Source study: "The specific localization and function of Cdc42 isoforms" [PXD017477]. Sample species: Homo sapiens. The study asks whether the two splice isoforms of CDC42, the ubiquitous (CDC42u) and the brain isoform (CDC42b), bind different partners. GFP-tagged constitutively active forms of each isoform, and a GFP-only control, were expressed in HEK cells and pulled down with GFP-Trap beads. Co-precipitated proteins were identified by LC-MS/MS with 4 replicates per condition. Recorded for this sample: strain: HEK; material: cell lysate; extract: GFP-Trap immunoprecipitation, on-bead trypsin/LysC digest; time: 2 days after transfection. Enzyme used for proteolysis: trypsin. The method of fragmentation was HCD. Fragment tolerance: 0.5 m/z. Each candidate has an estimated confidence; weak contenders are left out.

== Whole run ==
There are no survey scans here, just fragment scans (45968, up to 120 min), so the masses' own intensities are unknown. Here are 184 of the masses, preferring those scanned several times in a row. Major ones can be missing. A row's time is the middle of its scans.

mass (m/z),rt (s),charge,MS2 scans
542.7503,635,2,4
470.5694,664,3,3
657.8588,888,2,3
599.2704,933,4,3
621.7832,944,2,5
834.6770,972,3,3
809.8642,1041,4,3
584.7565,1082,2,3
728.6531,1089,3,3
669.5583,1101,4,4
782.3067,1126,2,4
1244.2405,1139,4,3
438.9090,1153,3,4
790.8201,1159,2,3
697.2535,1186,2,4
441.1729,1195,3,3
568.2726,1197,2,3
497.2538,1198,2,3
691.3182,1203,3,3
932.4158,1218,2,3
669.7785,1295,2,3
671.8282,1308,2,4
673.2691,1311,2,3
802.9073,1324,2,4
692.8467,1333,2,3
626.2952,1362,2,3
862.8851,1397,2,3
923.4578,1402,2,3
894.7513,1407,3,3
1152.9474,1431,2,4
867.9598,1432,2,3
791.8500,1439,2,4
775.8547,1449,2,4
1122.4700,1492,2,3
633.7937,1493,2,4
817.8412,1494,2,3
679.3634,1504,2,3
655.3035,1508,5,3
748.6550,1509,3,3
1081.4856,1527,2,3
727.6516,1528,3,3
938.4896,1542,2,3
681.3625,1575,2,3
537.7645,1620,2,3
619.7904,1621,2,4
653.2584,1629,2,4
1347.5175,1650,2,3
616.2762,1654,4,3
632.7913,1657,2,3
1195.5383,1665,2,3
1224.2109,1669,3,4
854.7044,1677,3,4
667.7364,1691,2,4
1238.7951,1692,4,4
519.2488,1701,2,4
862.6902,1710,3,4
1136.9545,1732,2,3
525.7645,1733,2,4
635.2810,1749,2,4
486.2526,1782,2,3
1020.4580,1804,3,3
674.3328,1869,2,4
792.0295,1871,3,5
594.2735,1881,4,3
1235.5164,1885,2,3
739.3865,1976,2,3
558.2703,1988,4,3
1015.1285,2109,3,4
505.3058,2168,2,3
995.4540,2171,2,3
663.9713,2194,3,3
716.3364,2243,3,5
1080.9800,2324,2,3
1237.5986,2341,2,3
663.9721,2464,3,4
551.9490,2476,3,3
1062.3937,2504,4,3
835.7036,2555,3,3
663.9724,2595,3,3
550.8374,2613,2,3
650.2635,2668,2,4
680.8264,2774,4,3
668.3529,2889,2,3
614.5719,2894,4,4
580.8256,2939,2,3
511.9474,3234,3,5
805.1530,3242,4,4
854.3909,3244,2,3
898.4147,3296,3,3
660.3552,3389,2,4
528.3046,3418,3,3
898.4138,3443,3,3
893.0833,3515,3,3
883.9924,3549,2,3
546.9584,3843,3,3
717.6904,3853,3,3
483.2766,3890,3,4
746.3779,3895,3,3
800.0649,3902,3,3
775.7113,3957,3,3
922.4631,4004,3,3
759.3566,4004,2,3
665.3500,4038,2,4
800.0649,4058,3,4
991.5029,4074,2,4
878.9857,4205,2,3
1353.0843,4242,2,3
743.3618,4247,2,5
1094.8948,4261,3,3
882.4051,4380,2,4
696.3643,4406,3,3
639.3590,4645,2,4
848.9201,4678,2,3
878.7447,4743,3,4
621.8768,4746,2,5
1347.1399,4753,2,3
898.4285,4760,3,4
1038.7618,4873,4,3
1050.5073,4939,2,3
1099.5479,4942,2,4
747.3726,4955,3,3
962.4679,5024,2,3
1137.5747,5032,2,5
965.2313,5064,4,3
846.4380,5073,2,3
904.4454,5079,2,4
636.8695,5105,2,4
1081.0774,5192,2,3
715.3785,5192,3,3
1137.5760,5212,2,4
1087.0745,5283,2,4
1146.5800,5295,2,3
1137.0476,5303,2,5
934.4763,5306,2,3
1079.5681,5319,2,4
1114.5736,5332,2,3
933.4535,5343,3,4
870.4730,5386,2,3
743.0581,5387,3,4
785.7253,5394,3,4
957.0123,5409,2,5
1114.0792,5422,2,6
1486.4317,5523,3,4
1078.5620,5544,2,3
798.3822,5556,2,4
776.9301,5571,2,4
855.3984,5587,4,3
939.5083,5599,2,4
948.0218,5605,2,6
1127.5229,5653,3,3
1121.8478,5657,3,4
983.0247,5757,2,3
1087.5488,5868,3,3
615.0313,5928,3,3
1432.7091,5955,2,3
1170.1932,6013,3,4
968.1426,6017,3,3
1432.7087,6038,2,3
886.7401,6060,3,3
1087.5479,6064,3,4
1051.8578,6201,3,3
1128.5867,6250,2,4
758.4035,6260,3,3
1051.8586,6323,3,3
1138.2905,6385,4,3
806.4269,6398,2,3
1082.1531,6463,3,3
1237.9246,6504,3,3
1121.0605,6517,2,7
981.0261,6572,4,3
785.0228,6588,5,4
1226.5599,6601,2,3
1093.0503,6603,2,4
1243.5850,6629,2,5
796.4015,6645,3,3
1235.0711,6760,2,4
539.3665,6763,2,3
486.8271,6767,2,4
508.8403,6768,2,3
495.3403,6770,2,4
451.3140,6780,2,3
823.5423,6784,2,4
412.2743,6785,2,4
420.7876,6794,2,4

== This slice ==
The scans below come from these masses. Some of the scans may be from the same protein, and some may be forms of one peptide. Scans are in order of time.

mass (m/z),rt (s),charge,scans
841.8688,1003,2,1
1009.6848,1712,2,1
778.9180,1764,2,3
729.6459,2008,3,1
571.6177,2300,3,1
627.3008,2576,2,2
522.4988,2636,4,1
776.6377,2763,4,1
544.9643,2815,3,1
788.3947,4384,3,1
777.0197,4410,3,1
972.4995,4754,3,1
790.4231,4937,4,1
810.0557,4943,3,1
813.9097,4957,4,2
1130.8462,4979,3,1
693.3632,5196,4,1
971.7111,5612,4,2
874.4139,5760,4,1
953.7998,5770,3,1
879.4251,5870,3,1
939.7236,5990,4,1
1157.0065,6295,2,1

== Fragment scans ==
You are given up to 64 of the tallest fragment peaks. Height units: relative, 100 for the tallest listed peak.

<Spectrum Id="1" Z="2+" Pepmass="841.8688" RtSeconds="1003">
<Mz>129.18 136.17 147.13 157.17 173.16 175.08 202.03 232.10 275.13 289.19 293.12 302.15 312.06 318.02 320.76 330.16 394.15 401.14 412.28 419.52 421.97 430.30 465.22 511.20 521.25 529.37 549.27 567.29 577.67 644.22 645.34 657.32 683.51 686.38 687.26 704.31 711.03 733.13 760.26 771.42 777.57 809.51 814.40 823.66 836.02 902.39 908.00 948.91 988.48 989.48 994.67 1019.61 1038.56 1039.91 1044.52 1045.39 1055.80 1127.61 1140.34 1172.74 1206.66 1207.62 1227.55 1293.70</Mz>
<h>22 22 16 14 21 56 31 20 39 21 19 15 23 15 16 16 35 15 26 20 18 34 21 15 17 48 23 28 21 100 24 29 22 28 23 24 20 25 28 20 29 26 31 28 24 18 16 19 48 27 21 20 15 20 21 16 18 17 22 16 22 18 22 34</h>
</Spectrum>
Candidates:
1) SNSTSSMSSGLPEQDR - 99%
Peak identities: y1-H2O 157.17; y1 175.08; b2 202.03; b3 289.19; y3-NH3 401.14; y5 644.22; y5 13C 645.34; y7 814.40; y9 988.48; y9 13C 989.48; y11 1206.66; y11 13C 1207.62; y12 1293.70

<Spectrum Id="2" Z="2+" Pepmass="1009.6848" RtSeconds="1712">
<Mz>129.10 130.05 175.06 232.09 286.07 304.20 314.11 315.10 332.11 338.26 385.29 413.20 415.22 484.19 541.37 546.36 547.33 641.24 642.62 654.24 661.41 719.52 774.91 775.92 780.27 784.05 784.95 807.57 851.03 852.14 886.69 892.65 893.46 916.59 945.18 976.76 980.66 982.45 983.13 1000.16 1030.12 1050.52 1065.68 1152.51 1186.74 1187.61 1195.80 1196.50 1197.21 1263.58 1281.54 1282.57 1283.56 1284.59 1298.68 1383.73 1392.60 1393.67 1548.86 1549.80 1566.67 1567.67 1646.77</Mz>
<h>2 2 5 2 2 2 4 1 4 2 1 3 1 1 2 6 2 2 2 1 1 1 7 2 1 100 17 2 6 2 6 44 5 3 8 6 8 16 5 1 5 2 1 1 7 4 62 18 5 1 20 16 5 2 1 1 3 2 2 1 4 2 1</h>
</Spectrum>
Candidates: unidentified

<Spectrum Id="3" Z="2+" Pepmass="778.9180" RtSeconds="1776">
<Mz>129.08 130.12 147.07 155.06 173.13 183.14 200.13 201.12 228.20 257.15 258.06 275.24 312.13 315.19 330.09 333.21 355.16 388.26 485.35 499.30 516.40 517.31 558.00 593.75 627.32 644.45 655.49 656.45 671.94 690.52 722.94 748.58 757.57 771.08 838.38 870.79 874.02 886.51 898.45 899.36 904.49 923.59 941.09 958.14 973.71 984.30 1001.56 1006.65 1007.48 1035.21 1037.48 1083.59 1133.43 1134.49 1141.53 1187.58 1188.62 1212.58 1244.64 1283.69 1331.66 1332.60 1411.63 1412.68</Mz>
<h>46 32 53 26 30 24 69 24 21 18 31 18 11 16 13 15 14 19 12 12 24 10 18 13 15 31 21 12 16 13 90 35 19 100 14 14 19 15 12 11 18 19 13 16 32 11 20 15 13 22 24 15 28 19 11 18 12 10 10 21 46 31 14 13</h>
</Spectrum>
Candidates:
1) AQIALEEASQQLAGK - 95%
Peak identities: y1-H2O 129.08; y1 147.07; b2-NH3 183.14; b2 200.13; y3-H2O 257.15; y3 275.24; y4 388.26; y5-NH3 499.30; y5 516.40; y5 13C 517.31; y6-NH3 627.32; y6 644.45; y12 1244.64

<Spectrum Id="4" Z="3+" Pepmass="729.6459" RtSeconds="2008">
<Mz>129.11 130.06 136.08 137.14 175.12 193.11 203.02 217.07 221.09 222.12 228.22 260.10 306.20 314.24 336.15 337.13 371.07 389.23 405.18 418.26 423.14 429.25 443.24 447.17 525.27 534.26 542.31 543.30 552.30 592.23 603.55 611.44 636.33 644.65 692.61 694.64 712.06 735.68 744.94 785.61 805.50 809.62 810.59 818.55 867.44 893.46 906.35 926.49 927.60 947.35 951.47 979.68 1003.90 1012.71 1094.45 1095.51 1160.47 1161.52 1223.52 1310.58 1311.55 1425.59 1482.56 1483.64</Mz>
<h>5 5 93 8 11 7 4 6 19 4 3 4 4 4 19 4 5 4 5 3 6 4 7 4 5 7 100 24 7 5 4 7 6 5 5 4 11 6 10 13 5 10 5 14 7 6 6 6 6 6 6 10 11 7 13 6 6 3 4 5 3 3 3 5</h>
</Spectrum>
Candidates:
1) YGDSEFTVQSTTGHC[+31.9898]VHMR - 35%
Peak identities: immonium Y 136.08; y1 175.12; a2 193.11; b2 221.09; y2 306.20; b3 336.15; b4-H2O 405.18; b4 423.14; y3 443.24; y4-NH3 525.27; b5-H2O 534.26; y4 542.31; y4 13C 543.30; b5 552.30; y13^2+ 744.94; y14-H2O^2+ 809.62; y14^2+ 818.55; y16^2+ 926.49; y18-NH3^2+ or y18-H2O^2+ 1003.90; y10 1160.47; y10 13C 1161.52

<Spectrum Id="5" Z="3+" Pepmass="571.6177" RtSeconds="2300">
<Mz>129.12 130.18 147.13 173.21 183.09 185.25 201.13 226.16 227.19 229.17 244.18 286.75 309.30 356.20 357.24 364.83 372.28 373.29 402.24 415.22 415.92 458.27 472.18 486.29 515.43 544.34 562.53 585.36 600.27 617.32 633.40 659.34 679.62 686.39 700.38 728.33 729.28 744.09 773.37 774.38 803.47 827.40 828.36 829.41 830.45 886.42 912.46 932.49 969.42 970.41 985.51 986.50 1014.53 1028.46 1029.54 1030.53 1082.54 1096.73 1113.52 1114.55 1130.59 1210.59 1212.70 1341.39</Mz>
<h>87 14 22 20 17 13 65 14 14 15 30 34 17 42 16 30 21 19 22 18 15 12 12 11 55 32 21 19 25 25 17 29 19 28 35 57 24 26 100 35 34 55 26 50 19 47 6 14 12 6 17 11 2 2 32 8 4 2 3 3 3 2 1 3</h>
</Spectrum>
Candidates:
1) NEEPYGHLNPKWTK - 90%
Peak identities: y1-H2O 129.12; y1 147.13; b2 244.18; y10^3+ 415.22; y5 659.34; y6 773.37; y6 13C 774.38; b7 827.40; b7 13C 828.36; y7 886.42; a8 912.46

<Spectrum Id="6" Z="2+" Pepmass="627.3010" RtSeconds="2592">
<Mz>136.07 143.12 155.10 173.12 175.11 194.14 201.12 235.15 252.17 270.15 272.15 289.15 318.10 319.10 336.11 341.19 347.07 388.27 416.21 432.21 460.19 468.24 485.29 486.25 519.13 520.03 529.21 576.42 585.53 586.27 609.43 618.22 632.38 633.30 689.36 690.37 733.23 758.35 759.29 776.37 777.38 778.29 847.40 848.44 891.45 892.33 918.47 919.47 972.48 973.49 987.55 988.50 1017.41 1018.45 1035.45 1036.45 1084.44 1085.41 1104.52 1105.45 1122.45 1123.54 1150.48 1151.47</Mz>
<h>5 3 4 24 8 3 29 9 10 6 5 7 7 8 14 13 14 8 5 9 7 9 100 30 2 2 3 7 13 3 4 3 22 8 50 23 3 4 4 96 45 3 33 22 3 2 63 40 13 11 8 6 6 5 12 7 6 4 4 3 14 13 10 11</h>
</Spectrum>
Candidates: no reliable match

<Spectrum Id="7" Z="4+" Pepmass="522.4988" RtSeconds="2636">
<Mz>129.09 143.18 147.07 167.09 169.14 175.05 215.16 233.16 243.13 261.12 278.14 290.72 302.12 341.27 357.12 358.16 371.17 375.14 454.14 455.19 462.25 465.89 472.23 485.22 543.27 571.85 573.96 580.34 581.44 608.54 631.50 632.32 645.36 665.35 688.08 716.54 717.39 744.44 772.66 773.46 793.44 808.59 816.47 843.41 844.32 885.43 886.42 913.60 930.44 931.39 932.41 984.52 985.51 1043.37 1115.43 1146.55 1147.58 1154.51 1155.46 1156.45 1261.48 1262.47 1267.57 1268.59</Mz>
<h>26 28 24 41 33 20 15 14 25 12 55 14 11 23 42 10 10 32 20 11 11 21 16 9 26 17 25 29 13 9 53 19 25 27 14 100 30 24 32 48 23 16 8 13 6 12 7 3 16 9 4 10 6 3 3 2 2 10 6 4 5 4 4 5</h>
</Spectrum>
Candidates:
1) EMNPALGIDCLHKGTNDMK - 90%
Peak identities: y1-H2O 129.09; y1 147.07; a2 233.16; b2-H2O 243.13; b2 261.12; y2 278.14; b3-H2O 357.12; b3 375.14; b4-H2O 454.14; b9-H2O^2+ 462.25; y8^2+ 465.89; b4 472.23; b5 543.27; y16^3+ 571.85; y10^2+ 573.96; y11^2+ 631.50; y6 665.35; y12^2+ 688.08; y13^2+ 716.54; y14^2+ 772.66; y7 793.44; y15^2+ 808.59; y8 930.44; y8 13C 931.39; y10 1146.55; y11 1261.48; y11 13C 1262.47

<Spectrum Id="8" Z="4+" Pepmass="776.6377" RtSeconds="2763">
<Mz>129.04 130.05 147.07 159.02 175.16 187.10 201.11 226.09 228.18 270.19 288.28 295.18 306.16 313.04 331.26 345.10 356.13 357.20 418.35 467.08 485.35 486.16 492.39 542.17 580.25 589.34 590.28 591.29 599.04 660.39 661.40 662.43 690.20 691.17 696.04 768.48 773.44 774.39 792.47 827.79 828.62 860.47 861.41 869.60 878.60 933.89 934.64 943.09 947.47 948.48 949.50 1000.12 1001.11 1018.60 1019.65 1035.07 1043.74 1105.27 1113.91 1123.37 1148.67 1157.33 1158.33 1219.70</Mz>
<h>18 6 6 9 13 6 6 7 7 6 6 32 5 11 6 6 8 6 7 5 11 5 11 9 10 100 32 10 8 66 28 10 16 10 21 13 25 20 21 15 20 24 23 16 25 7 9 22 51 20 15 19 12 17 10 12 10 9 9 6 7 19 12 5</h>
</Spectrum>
Candidates:
1) KQVENKENIEGAQDATENSASSLAPGFIR - 99%
Peak identities: b2^2+ 129.04; y1 175.16; y2-H2O 270.19; y2 288.28; y5^2+ 295.18; b3 356.13; b4 485.35; b4 13C 486.16; y4 492.39; y5 589.34; y5 13C 590.28; y6 660.39; y6 13C 661.40; b19^3+ 696.04; y7 773.44; b14^2+ 792.47; b15^2+ 827.79; y8 860.47; b16-H2O^2+ 869.60; b16^2+ 878.60; b17-H2O^2+ 933.89; b17^2+ 943.09; y9 947.47; y9 13C 948.48; b18^2+ 1000.12; y10 1018.60; y10 13C 1019.65; b19^2+ 1043.74; y12 1219.70

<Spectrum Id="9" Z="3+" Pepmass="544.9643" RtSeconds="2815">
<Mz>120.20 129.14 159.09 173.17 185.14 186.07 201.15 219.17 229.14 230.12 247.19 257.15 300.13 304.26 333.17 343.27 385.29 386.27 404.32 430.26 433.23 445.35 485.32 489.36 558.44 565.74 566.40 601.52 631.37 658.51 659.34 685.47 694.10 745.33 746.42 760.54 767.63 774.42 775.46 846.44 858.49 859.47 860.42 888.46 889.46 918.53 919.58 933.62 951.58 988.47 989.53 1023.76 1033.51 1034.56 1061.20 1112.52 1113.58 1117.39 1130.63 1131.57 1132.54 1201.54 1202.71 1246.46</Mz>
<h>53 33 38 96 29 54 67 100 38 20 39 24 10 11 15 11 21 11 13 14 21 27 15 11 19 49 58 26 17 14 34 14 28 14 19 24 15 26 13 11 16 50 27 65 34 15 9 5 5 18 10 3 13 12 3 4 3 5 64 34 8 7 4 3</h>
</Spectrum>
Candidates:
1) VFANAPDSACVIGLKK - 90%
Peak identities: immonium F 120.20; y1-H2O 129.14; a2 219.17; b2-H2O 229.14; b2 247.19; y2-H2O 257.15; b3-H2O 300.13; a4 404.32; y4 445.35; b5-H2O 485.32; y5 558.44; y11^2+ 565.74; y12^2+ 601.52; y13^2+ 658.51; y14^2+ 694.10; y7 760.54; y15^2+ 767.63; y9 918.53; y9 13C 919.58; y10 1033.51; y11-H2O 1112.52; y11 1130.63; y11 13C 1131.57; y12 1201.54; y12 13C 1202.71

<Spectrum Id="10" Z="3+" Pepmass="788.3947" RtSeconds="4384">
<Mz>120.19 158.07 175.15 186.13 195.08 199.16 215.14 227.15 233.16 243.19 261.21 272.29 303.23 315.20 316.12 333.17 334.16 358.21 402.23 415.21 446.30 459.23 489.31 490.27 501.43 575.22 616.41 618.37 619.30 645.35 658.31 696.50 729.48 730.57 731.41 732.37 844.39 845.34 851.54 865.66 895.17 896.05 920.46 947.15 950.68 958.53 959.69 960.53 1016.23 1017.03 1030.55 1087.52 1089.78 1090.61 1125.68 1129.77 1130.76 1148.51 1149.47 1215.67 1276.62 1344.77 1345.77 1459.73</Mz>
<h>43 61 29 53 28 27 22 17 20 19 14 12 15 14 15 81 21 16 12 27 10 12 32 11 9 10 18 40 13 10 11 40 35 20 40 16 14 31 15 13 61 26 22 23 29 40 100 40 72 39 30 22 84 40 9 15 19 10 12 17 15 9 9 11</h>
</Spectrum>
Candidates:
1) NAFLESELDEKENLLESVQR - 99%
Peak identities: immonium F 120.19; a2 158.07; y1 175.15; b2 186.13; y2 303.23; b3-H2O 315.20; b3-NH3 316.12; b3 333.17; y3 402.23; b4 446.30; y4 489.31; y4 13C 490.27; b5 575.22; y5 618.37; y5 13C 619.30; b6-NH3 645.35; y6 731.41; y6 13C 732.37; y7 844.39; y14^2+ 851.54; y15^2+ 895.17; y16-H2O^2+ 950.68; y8 958.53; y16^2+ 959.69; y17^2+ 1016.23; y9 1087.52; y18^2+ 1089.78; b10 1148.51; y10 1215.67; b11 1276.62; y11 1344.77; y11 13C 1345.77; y12 1459.73

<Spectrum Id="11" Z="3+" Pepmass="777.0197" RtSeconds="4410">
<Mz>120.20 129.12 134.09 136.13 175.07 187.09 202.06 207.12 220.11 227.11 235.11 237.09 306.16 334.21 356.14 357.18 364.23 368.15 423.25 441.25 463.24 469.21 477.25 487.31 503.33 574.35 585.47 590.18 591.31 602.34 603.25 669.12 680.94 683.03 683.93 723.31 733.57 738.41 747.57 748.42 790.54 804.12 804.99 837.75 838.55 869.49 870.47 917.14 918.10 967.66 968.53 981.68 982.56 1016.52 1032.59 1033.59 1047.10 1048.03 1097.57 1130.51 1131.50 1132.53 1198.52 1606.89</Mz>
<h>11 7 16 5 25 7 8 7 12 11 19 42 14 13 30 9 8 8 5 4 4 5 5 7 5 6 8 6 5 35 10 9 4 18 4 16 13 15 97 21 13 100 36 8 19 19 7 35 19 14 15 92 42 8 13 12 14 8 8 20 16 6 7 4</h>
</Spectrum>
Candidates:
1) RQMSVPGIFNPHEIPEEMCD - 90%
Peak identities: immonium F 120.20; a1 129.12; y1 134.09; y2 237.09; y3 368.15; b4 503.33; a5 574.35; b5 602.34; b5 13C 603.25; b12^2+ 683.03; y6 723.31; b7-H2O or b13-H2O^2+ 738.41; b13^2+ 747.57; b14^2+ 804.12; b8 869.49; b8 13C 870.47; b16^2+ 917.14; b17^2+ 981.68; b9 1016.52; b18^2+ 1047.10; b10 1130.51; b10 13C 1131.50; b14 1606.89

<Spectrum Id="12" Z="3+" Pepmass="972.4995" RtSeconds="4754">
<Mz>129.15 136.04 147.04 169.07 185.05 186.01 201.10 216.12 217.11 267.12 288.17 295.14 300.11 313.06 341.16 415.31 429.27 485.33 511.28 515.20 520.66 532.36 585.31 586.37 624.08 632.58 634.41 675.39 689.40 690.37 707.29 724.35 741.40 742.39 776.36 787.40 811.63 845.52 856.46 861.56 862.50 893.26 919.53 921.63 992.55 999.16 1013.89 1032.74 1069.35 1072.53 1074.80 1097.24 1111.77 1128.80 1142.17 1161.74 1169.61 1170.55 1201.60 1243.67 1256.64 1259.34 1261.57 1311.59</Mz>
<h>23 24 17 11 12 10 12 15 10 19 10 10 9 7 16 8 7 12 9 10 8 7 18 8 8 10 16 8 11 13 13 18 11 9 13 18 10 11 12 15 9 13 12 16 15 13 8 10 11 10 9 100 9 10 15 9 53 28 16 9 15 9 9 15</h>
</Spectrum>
Candidates:
1) ASGQSFEVILKSPSDLSPESPMLSSPPK - 90%
Peak identities: y1-H2O 129.15; y1 147.04; b3 216.12; y3 341.16; y5 515.20; y11^2+ 585.31; b7 707.29; y7-H2O 741.40; y8 856.46; b9 919.53; y19^2+ 999.16; y10 1072.53; y11 1169.61; y11 13C 1170.55; b23^2+ 1201.60; y12 1256.64

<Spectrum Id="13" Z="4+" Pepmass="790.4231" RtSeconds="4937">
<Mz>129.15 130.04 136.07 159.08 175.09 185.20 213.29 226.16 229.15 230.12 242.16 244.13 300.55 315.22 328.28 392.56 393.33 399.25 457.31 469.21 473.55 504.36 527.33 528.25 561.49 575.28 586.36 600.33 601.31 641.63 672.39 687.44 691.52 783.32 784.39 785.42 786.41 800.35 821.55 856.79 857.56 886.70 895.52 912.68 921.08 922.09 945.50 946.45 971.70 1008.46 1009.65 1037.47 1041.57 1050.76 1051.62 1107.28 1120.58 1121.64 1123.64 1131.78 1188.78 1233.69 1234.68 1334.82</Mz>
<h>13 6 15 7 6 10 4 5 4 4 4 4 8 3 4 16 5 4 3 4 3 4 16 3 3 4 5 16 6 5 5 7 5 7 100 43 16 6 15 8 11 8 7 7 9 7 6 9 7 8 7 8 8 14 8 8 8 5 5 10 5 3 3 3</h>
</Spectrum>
Candidates:
1) AFKEVFGDLLLTKPTEASADQLPSPSQLR - 90%
Peak identities: y1 175.09; y7^2+ 392.56; y3-NH3 399.25; b5 575.28; y5 600.33; y5 13C 601.31; y6 687.44; y7 784.39; y7 13C 785.42; y15^2+ 800.35; b10 1120.58; b10 13C 1121.64; b21^2+ 1131.78; b11 1233.69; b11 13C 1234.68; b12 1334.82

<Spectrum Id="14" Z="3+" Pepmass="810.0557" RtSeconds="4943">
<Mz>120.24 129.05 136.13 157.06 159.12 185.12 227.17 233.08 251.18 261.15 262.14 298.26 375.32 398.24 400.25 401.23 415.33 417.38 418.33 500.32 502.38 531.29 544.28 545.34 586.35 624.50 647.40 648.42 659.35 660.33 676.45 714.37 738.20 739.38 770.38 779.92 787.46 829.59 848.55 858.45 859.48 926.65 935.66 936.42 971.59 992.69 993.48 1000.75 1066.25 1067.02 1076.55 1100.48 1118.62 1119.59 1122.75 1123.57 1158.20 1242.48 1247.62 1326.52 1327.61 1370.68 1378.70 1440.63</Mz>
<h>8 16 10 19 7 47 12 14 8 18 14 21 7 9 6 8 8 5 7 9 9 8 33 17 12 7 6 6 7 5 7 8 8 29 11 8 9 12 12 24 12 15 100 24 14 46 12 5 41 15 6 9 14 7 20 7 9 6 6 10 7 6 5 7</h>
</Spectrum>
Candidates:
1) LALFNPDVCWDRNNPEPWNK - 90%
Peak identities: immonium F 120.24; y1-H2O 129.05; a2 157.06; immonium W 159.12; b2 185.12; y2 261.15; b3 298.26; a5 531.29; y4 544.28; y6 770.38; y12^2+ 779.92; y13^2+ 829.59; y15-H2O^2+ 926.65; y15^2+ 935.66; y16^2+ 992.69; y17^2+ 1066.25; y18^2+ 1122.75; y19^2+ 1158.20

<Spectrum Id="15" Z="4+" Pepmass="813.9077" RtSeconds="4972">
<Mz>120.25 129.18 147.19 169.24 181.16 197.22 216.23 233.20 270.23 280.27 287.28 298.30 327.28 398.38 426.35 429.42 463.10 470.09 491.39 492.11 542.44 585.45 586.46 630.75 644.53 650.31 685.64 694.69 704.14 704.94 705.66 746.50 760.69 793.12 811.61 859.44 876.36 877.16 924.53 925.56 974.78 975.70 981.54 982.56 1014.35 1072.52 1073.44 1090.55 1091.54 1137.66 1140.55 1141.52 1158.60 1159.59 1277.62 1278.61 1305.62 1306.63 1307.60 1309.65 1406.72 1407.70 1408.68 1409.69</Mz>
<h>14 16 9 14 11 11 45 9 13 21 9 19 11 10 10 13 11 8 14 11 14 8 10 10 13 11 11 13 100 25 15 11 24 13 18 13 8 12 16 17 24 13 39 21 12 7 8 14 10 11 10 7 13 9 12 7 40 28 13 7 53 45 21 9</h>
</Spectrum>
Candidates:
1) SQAEDVRVEGSFPVTMLPGDGVGPELMHAVK - 99%
Peak identities: immonium F 120.25; y1-H2O 129.18; y1 147.19; b2 216.23; b3 287.28; y9^2+ 491.39; y5 585.45; y19^3+ 650.31; y14^2+ 704.14; y15^2+ 760.69; b15-H2O^2+ 793.12; y17^2+ 876.36; y8 924.53; y19^2+ 974.78; y9 981.54; y9 13C 982.56; y11 1137.66; b11-H2O 1140.55; b11 1158.60; b11 13C 1159.59; a12 1277.62; b12 1305.62; b12 13C 1306.63; y13 1309.65; y14 1406.72; y14 13C 1407.70

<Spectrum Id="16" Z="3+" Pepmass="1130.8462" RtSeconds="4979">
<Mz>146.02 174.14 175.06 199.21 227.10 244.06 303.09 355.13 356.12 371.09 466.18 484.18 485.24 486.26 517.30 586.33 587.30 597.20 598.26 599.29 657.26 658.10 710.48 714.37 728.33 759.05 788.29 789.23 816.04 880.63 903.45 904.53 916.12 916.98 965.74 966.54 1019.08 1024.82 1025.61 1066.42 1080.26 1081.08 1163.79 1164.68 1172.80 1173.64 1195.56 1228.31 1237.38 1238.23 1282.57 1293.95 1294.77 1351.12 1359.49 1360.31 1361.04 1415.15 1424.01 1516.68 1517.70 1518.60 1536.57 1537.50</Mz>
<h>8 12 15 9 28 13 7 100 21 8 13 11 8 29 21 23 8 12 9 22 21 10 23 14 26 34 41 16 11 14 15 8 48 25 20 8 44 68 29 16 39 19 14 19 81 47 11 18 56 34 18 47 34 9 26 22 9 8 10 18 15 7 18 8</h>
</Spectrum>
Candidates: not identified

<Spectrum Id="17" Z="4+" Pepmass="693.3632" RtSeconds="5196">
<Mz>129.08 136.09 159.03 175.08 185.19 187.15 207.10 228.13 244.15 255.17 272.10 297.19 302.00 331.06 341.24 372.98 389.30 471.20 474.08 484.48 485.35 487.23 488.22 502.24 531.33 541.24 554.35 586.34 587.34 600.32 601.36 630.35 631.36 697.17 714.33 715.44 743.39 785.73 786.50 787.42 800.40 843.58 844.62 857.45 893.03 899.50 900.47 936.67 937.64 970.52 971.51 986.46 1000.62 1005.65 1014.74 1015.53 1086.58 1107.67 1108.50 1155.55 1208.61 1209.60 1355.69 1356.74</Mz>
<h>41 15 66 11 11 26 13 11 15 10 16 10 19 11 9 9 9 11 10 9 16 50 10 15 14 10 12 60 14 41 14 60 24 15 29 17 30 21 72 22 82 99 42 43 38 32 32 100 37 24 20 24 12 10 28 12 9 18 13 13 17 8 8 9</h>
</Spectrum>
Candidates:
1) KLGCEVLGVSVDSQFTHLAWINTPR - 90%
Peak identities: immonium W 159.03; y1 175.08; y3^2+ 187.15; y4^2+ 244.15; y2-NH3 255.17; y2 272.10; y4 487.23; y4 13C 488.22; b5 531.33; y9^2+ 554.35; y5 600.32; y5 13C 601.36; b6 630.35; b6 13C 631.36; b7 743.39; y6 786.50; y6 13C 787.42; b8 800.40; y14^2+ 843.58; y7 857.45; y15^2+ 893.03; b9 899.50; y16^2+ 936.67; y8 970.52; b10 or y17^2+ 986.46; y18-H2O^2+ 1005.65; y18^2+ 1014.74; y9 1107.67; y9 13C 1108.50; y10 1208.61; y10 13C 1209.60; y11 1355.69

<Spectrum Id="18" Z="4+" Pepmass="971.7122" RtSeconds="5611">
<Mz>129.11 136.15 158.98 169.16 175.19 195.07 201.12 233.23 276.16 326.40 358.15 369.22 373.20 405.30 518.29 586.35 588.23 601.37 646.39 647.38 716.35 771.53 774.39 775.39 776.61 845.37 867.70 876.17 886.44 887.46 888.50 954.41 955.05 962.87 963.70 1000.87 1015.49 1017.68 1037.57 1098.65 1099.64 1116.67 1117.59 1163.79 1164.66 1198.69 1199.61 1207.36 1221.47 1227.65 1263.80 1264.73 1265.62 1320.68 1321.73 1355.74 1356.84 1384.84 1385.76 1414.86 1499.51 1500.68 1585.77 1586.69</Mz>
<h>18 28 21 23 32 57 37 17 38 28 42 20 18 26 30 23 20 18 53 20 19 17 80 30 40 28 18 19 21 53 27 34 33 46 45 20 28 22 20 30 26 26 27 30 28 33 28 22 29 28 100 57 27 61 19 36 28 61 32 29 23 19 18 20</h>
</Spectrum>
Candidates:
1) AENTQEELREFQEGSREYEAELETQLQQIETR - 90%
Peak identities: immonium Y 136.15; y1 175.19; b2 201.12; y2 276.16; y3 405.30; y4 518.29; y5 646.39; y5 13C 647.38; y6 774.39; y6 13C 775.39; y7 887.46; y7 13C 888.50; y8 1015.49; b17^2+ 1017.68; b26^3+ 1037.57; y9 1116.67; b19^2+ 1163.79; y10-H2O 1227.65; b21^2+ 1263.80; b23^2+ 1384.84; b25^2+ 1499.51; b13-H2O 1586.69

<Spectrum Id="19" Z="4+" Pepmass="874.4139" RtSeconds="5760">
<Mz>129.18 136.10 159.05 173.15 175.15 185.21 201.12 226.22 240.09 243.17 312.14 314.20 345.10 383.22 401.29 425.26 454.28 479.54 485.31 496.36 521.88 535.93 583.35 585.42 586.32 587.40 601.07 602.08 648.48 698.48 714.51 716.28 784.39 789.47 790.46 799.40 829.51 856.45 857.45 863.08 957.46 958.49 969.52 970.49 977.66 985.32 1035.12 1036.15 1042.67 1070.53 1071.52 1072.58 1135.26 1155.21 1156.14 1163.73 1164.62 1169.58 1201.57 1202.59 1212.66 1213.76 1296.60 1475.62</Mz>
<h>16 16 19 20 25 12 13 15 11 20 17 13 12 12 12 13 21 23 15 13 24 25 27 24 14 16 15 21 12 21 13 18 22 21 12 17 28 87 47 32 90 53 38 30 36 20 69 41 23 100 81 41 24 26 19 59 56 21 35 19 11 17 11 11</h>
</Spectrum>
Candidates:
1) TYSHLNIAGLVGSIDNDFCGTDMTIGTDSALHR - 90%
Peak identities: immonium Y 136.10; y1 175.15; y2 312.14; y3 425.26; b9^2+ 479.54; y9^2+ 485.31; y4 496.36; b10^2+ or y10^2+ 535.93; y5 583.35; b11^2+ 585.42; y6 698.48; b6 716.28; y15^2+ 789.47; y7 799.40; b7 829.51; y8 856.45; y8 13C 857.45; y16^2+ 863.08; b9 957.46; b9 13C 958.49; y9 969.52; y9 13C 970.49; y18^2+ 977.66; y19^2+ 1035.12; y10 or b10 1070.53; y21^2+ 1135.26; y22^2+ 1163.73; b11 1169.58; y11 1201.57; y11 13C 1202.59; b13-NH3 1296.60

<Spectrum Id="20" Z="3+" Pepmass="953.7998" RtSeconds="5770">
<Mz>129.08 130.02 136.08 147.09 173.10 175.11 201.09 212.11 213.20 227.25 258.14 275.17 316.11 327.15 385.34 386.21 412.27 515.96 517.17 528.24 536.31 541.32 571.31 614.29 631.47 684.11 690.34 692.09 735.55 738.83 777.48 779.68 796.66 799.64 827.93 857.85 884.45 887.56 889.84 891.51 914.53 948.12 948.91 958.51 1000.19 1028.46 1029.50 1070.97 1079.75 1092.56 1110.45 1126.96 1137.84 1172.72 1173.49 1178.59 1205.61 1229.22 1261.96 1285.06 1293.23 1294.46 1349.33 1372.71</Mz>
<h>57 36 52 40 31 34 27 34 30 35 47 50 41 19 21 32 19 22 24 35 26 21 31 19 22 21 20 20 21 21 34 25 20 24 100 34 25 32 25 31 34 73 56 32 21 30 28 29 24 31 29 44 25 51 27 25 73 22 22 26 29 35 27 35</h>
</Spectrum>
Candidates:
1) EADLSWKDFLPEGEDVHNFLLEQK - 98%
Peak identities: y1-H2O 129.08; y1 147.09; a2 173.10; b2 201.09; y2 275.17; b3 316.11; y4 517.17; y6 777.48; y13^2+ 779.68; y14^2+ 827.93; b15-H2O^2+ 857.85; y15^2+ 884.45; y7 891.51; parent-H2O^3+ 948.12; y8 1028.46; y18^2+ 1079.75; b9 1092.56; y19^2+ 1172.72; b10 1205.61; b22^2+ 1293.23

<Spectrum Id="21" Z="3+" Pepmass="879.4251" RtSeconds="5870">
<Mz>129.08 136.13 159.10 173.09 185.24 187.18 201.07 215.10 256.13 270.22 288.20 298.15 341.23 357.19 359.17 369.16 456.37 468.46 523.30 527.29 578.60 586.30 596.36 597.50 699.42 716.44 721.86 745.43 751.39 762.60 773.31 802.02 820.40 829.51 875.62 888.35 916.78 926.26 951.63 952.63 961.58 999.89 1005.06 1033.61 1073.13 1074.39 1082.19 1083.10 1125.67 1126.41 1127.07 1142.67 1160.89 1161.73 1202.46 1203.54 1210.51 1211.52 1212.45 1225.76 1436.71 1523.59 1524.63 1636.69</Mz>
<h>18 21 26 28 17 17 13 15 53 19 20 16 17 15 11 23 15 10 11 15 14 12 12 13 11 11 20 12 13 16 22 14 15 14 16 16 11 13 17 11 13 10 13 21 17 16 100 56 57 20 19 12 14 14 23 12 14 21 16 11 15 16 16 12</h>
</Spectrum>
Candidates:
1) VSSISPGSATLLSSFGAWDHICNMR - 90%
Peak identities: immonium W 159.10; b2 187.18; b3-H2O 256.13; y2-H2O 288.20; a4 359.17; b4-H2O 369.16; y4 523.30; y20^3+ 721.86; y13^2+ 762.60; y6 773.31; y15^2+ 875.62; y7 888.35; y16^2+ 926.26; y17^2+ 961.58; y18^2+ 1005.06; y19^2+ 1033.61; y20-H2O^2+ 1073.13; y8 1074.39; y20^2+ 1082.19; y21^2+ 1125.67; y10 1202.46; y10 13C 1203.54; y23^2+ 1225.76; y12 1436.71; y13 1523.59; y13 13C 1524.63; y14 1636.69

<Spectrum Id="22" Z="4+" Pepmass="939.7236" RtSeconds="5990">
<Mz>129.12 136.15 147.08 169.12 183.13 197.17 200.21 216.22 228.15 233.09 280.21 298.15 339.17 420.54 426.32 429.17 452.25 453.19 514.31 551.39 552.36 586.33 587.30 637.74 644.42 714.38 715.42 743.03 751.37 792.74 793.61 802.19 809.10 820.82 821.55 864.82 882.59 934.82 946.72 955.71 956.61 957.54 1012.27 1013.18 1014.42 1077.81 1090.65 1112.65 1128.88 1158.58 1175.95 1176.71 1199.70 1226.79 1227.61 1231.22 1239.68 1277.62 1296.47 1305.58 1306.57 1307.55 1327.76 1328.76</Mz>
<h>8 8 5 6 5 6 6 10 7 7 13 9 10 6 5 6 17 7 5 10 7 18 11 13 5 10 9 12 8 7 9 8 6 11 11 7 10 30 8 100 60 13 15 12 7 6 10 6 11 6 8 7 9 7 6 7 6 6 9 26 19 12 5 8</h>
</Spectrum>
Against scan 15, this peptide measures about 503.26 Da heavier. Shared peaks include that scan's b2, b11, b12 and y1. Moved by the same mass, divided by the ion's charge: that scan's y9^2+ to 743.03 (y13^2+ here), y14^2+ to 955.71 (y18^2+ here), y15^2+ to 1012.27 (y19^2+ here).
Candidates:
1) SQAEDVRVEGSFPVTMLPGDGVGPELMHAVKEVFK - 99%
Peak identities: y1-H2O 129.12; y1 147.08; y3^2+ 197.17; b2 216.22; b5-NH3 514.31; y18^3+ 637.74; y12^2+ 714.38; y13^2+ 743.03; b14^2+ 751.37; b15^2+ 802.19; y7 or y15^2+ 820.82; y18-H2O^2+ 946.72; y18^2+ 955.71; y19^2+ 1012.27; y20^2+ 1077.81; b11 1158.58; b12 1305.58; b12 13C 1306.57

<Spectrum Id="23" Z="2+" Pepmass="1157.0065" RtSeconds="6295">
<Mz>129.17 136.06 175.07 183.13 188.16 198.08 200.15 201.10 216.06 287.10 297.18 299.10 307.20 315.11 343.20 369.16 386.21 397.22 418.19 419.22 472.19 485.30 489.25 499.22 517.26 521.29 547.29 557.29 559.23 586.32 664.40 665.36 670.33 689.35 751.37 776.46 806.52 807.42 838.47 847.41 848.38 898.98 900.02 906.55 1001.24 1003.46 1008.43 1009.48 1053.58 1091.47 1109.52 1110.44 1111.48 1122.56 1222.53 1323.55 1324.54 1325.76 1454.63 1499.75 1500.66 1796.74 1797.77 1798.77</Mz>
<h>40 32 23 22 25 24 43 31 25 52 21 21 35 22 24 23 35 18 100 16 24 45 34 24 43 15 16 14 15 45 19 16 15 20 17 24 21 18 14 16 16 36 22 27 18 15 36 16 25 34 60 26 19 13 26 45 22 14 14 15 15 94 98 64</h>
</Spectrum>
Candidates:
1) MSAQVPMNMTITGCMMTFYR - 90%
Peak identities: immonium Y 136.06; y1 175.07; b4 418.19; b4 13C 419.22; y3 485.30; a5 489.25; b5-H2O 499.22; b5 517.26; y4 586.32; y6 848.38; y15^2+ 898.98; y17-H2O^2+ 1003.46; y8 1008.43; y8 13C 1009.48; b10 1091.47; y9 1109.52; y9 13C 1110.44; y10 1222.53; y11 1323.55; y11 13C 1324.54; y12 1454.63; y15 1796.74; y15 13C 1797.77

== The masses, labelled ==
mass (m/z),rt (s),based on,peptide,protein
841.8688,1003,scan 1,SNSTSSMSSGLPEQDR,ABL2
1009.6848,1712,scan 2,not assigned,-
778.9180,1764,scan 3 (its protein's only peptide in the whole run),AQIALEEASQQLAGK,MAPK6 (rests on one peptide)
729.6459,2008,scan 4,YGDSEFTVQSTTGHC[+31.9898]VHMR (only a guess),"HNRNPF, if the peptide is right"
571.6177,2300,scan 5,NEEPYGHLNPKWTK,-
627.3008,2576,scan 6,not assigned,-
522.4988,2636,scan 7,EMNPALGIDCLHKGTNDMK,CCT5
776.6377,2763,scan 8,KQVENKENIEGAQDATENSASSLAPGFIR,ABL2
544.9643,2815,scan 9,VFANAPDSACVIGLKK,PFKL
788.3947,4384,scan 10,NAFLESELDEKENLLESVQR,NDE1
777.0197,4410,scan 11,RQMSVPGIFNPHEIPEEMCD,XPO1
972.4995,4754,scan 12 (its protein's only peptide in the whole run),ASGQSFEVILKSPSDLSPESPMLSSPPK,STMN3 (rests on one peptide)
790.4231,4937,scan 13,AFKEVFGDLLLTKPTEASADQLPSPSQLR,PLCG2
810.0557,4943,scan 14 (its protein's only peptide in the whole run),LALFNPDVCWDRNNPEPWNK,NDUFA4 (rests on one peptide)
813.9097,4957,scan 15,SQAEDVRVEGSFPVTMLPGDGVGPELMHAVK,IDH3B
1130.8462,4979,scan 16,not assigned,-
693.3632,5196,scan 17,KLGCEVLGVSVDSQFTHLAWINTPR,PRDX2
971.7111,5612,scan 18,AENTQEELREFQEGSREYEAELETQLQQIETR,NDE1
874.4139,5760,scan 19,TYSHLNIAGLVGSIDNDFCGTDMTIGTDSALHR,PFKL
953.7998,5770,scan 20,EADLSWKDFLPEGEDVHNFLLEQK,EIF4G3
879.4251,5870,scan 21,VSSISPGSATLLSSFGAWDHICNMR,COQ6
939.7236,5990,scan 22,SQAEDVRVEGSFPVTMLPGDGVGPELMHAVKEVFK,IDH3B
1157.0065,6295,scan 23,MSAQVPMNMTITGCMMTFYR,SFXN1

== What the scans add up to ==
- Scans 1 and 8: 2 peptides of Tyrosine-protein kinase ABL2 (ABL2, P42684). These scans cover residues 584-612 and 781-796 of its 1182 residues.
- Scans 9 and 19: 2 peptides of ATP-dependent 6-phosphofructokinase, liver type (PFKL, P17858). These scans cover residues 152-184 and 699-714 of its 780 residues.
- Scans 10 and 18: 2 peptides of Nuclear distribution protein nudE homolog 1 (NDE1, Q9NXR1). These scans cover residues 29-60 and 149-168 of its 335 residues.
- Scans 15 and 22: 2 peptides of Isocitrate dehydrogenase [NAD] subunit beta, mitochondrial (IDH3B, O43837). These scans cover residues 38-72 of its 385 residues.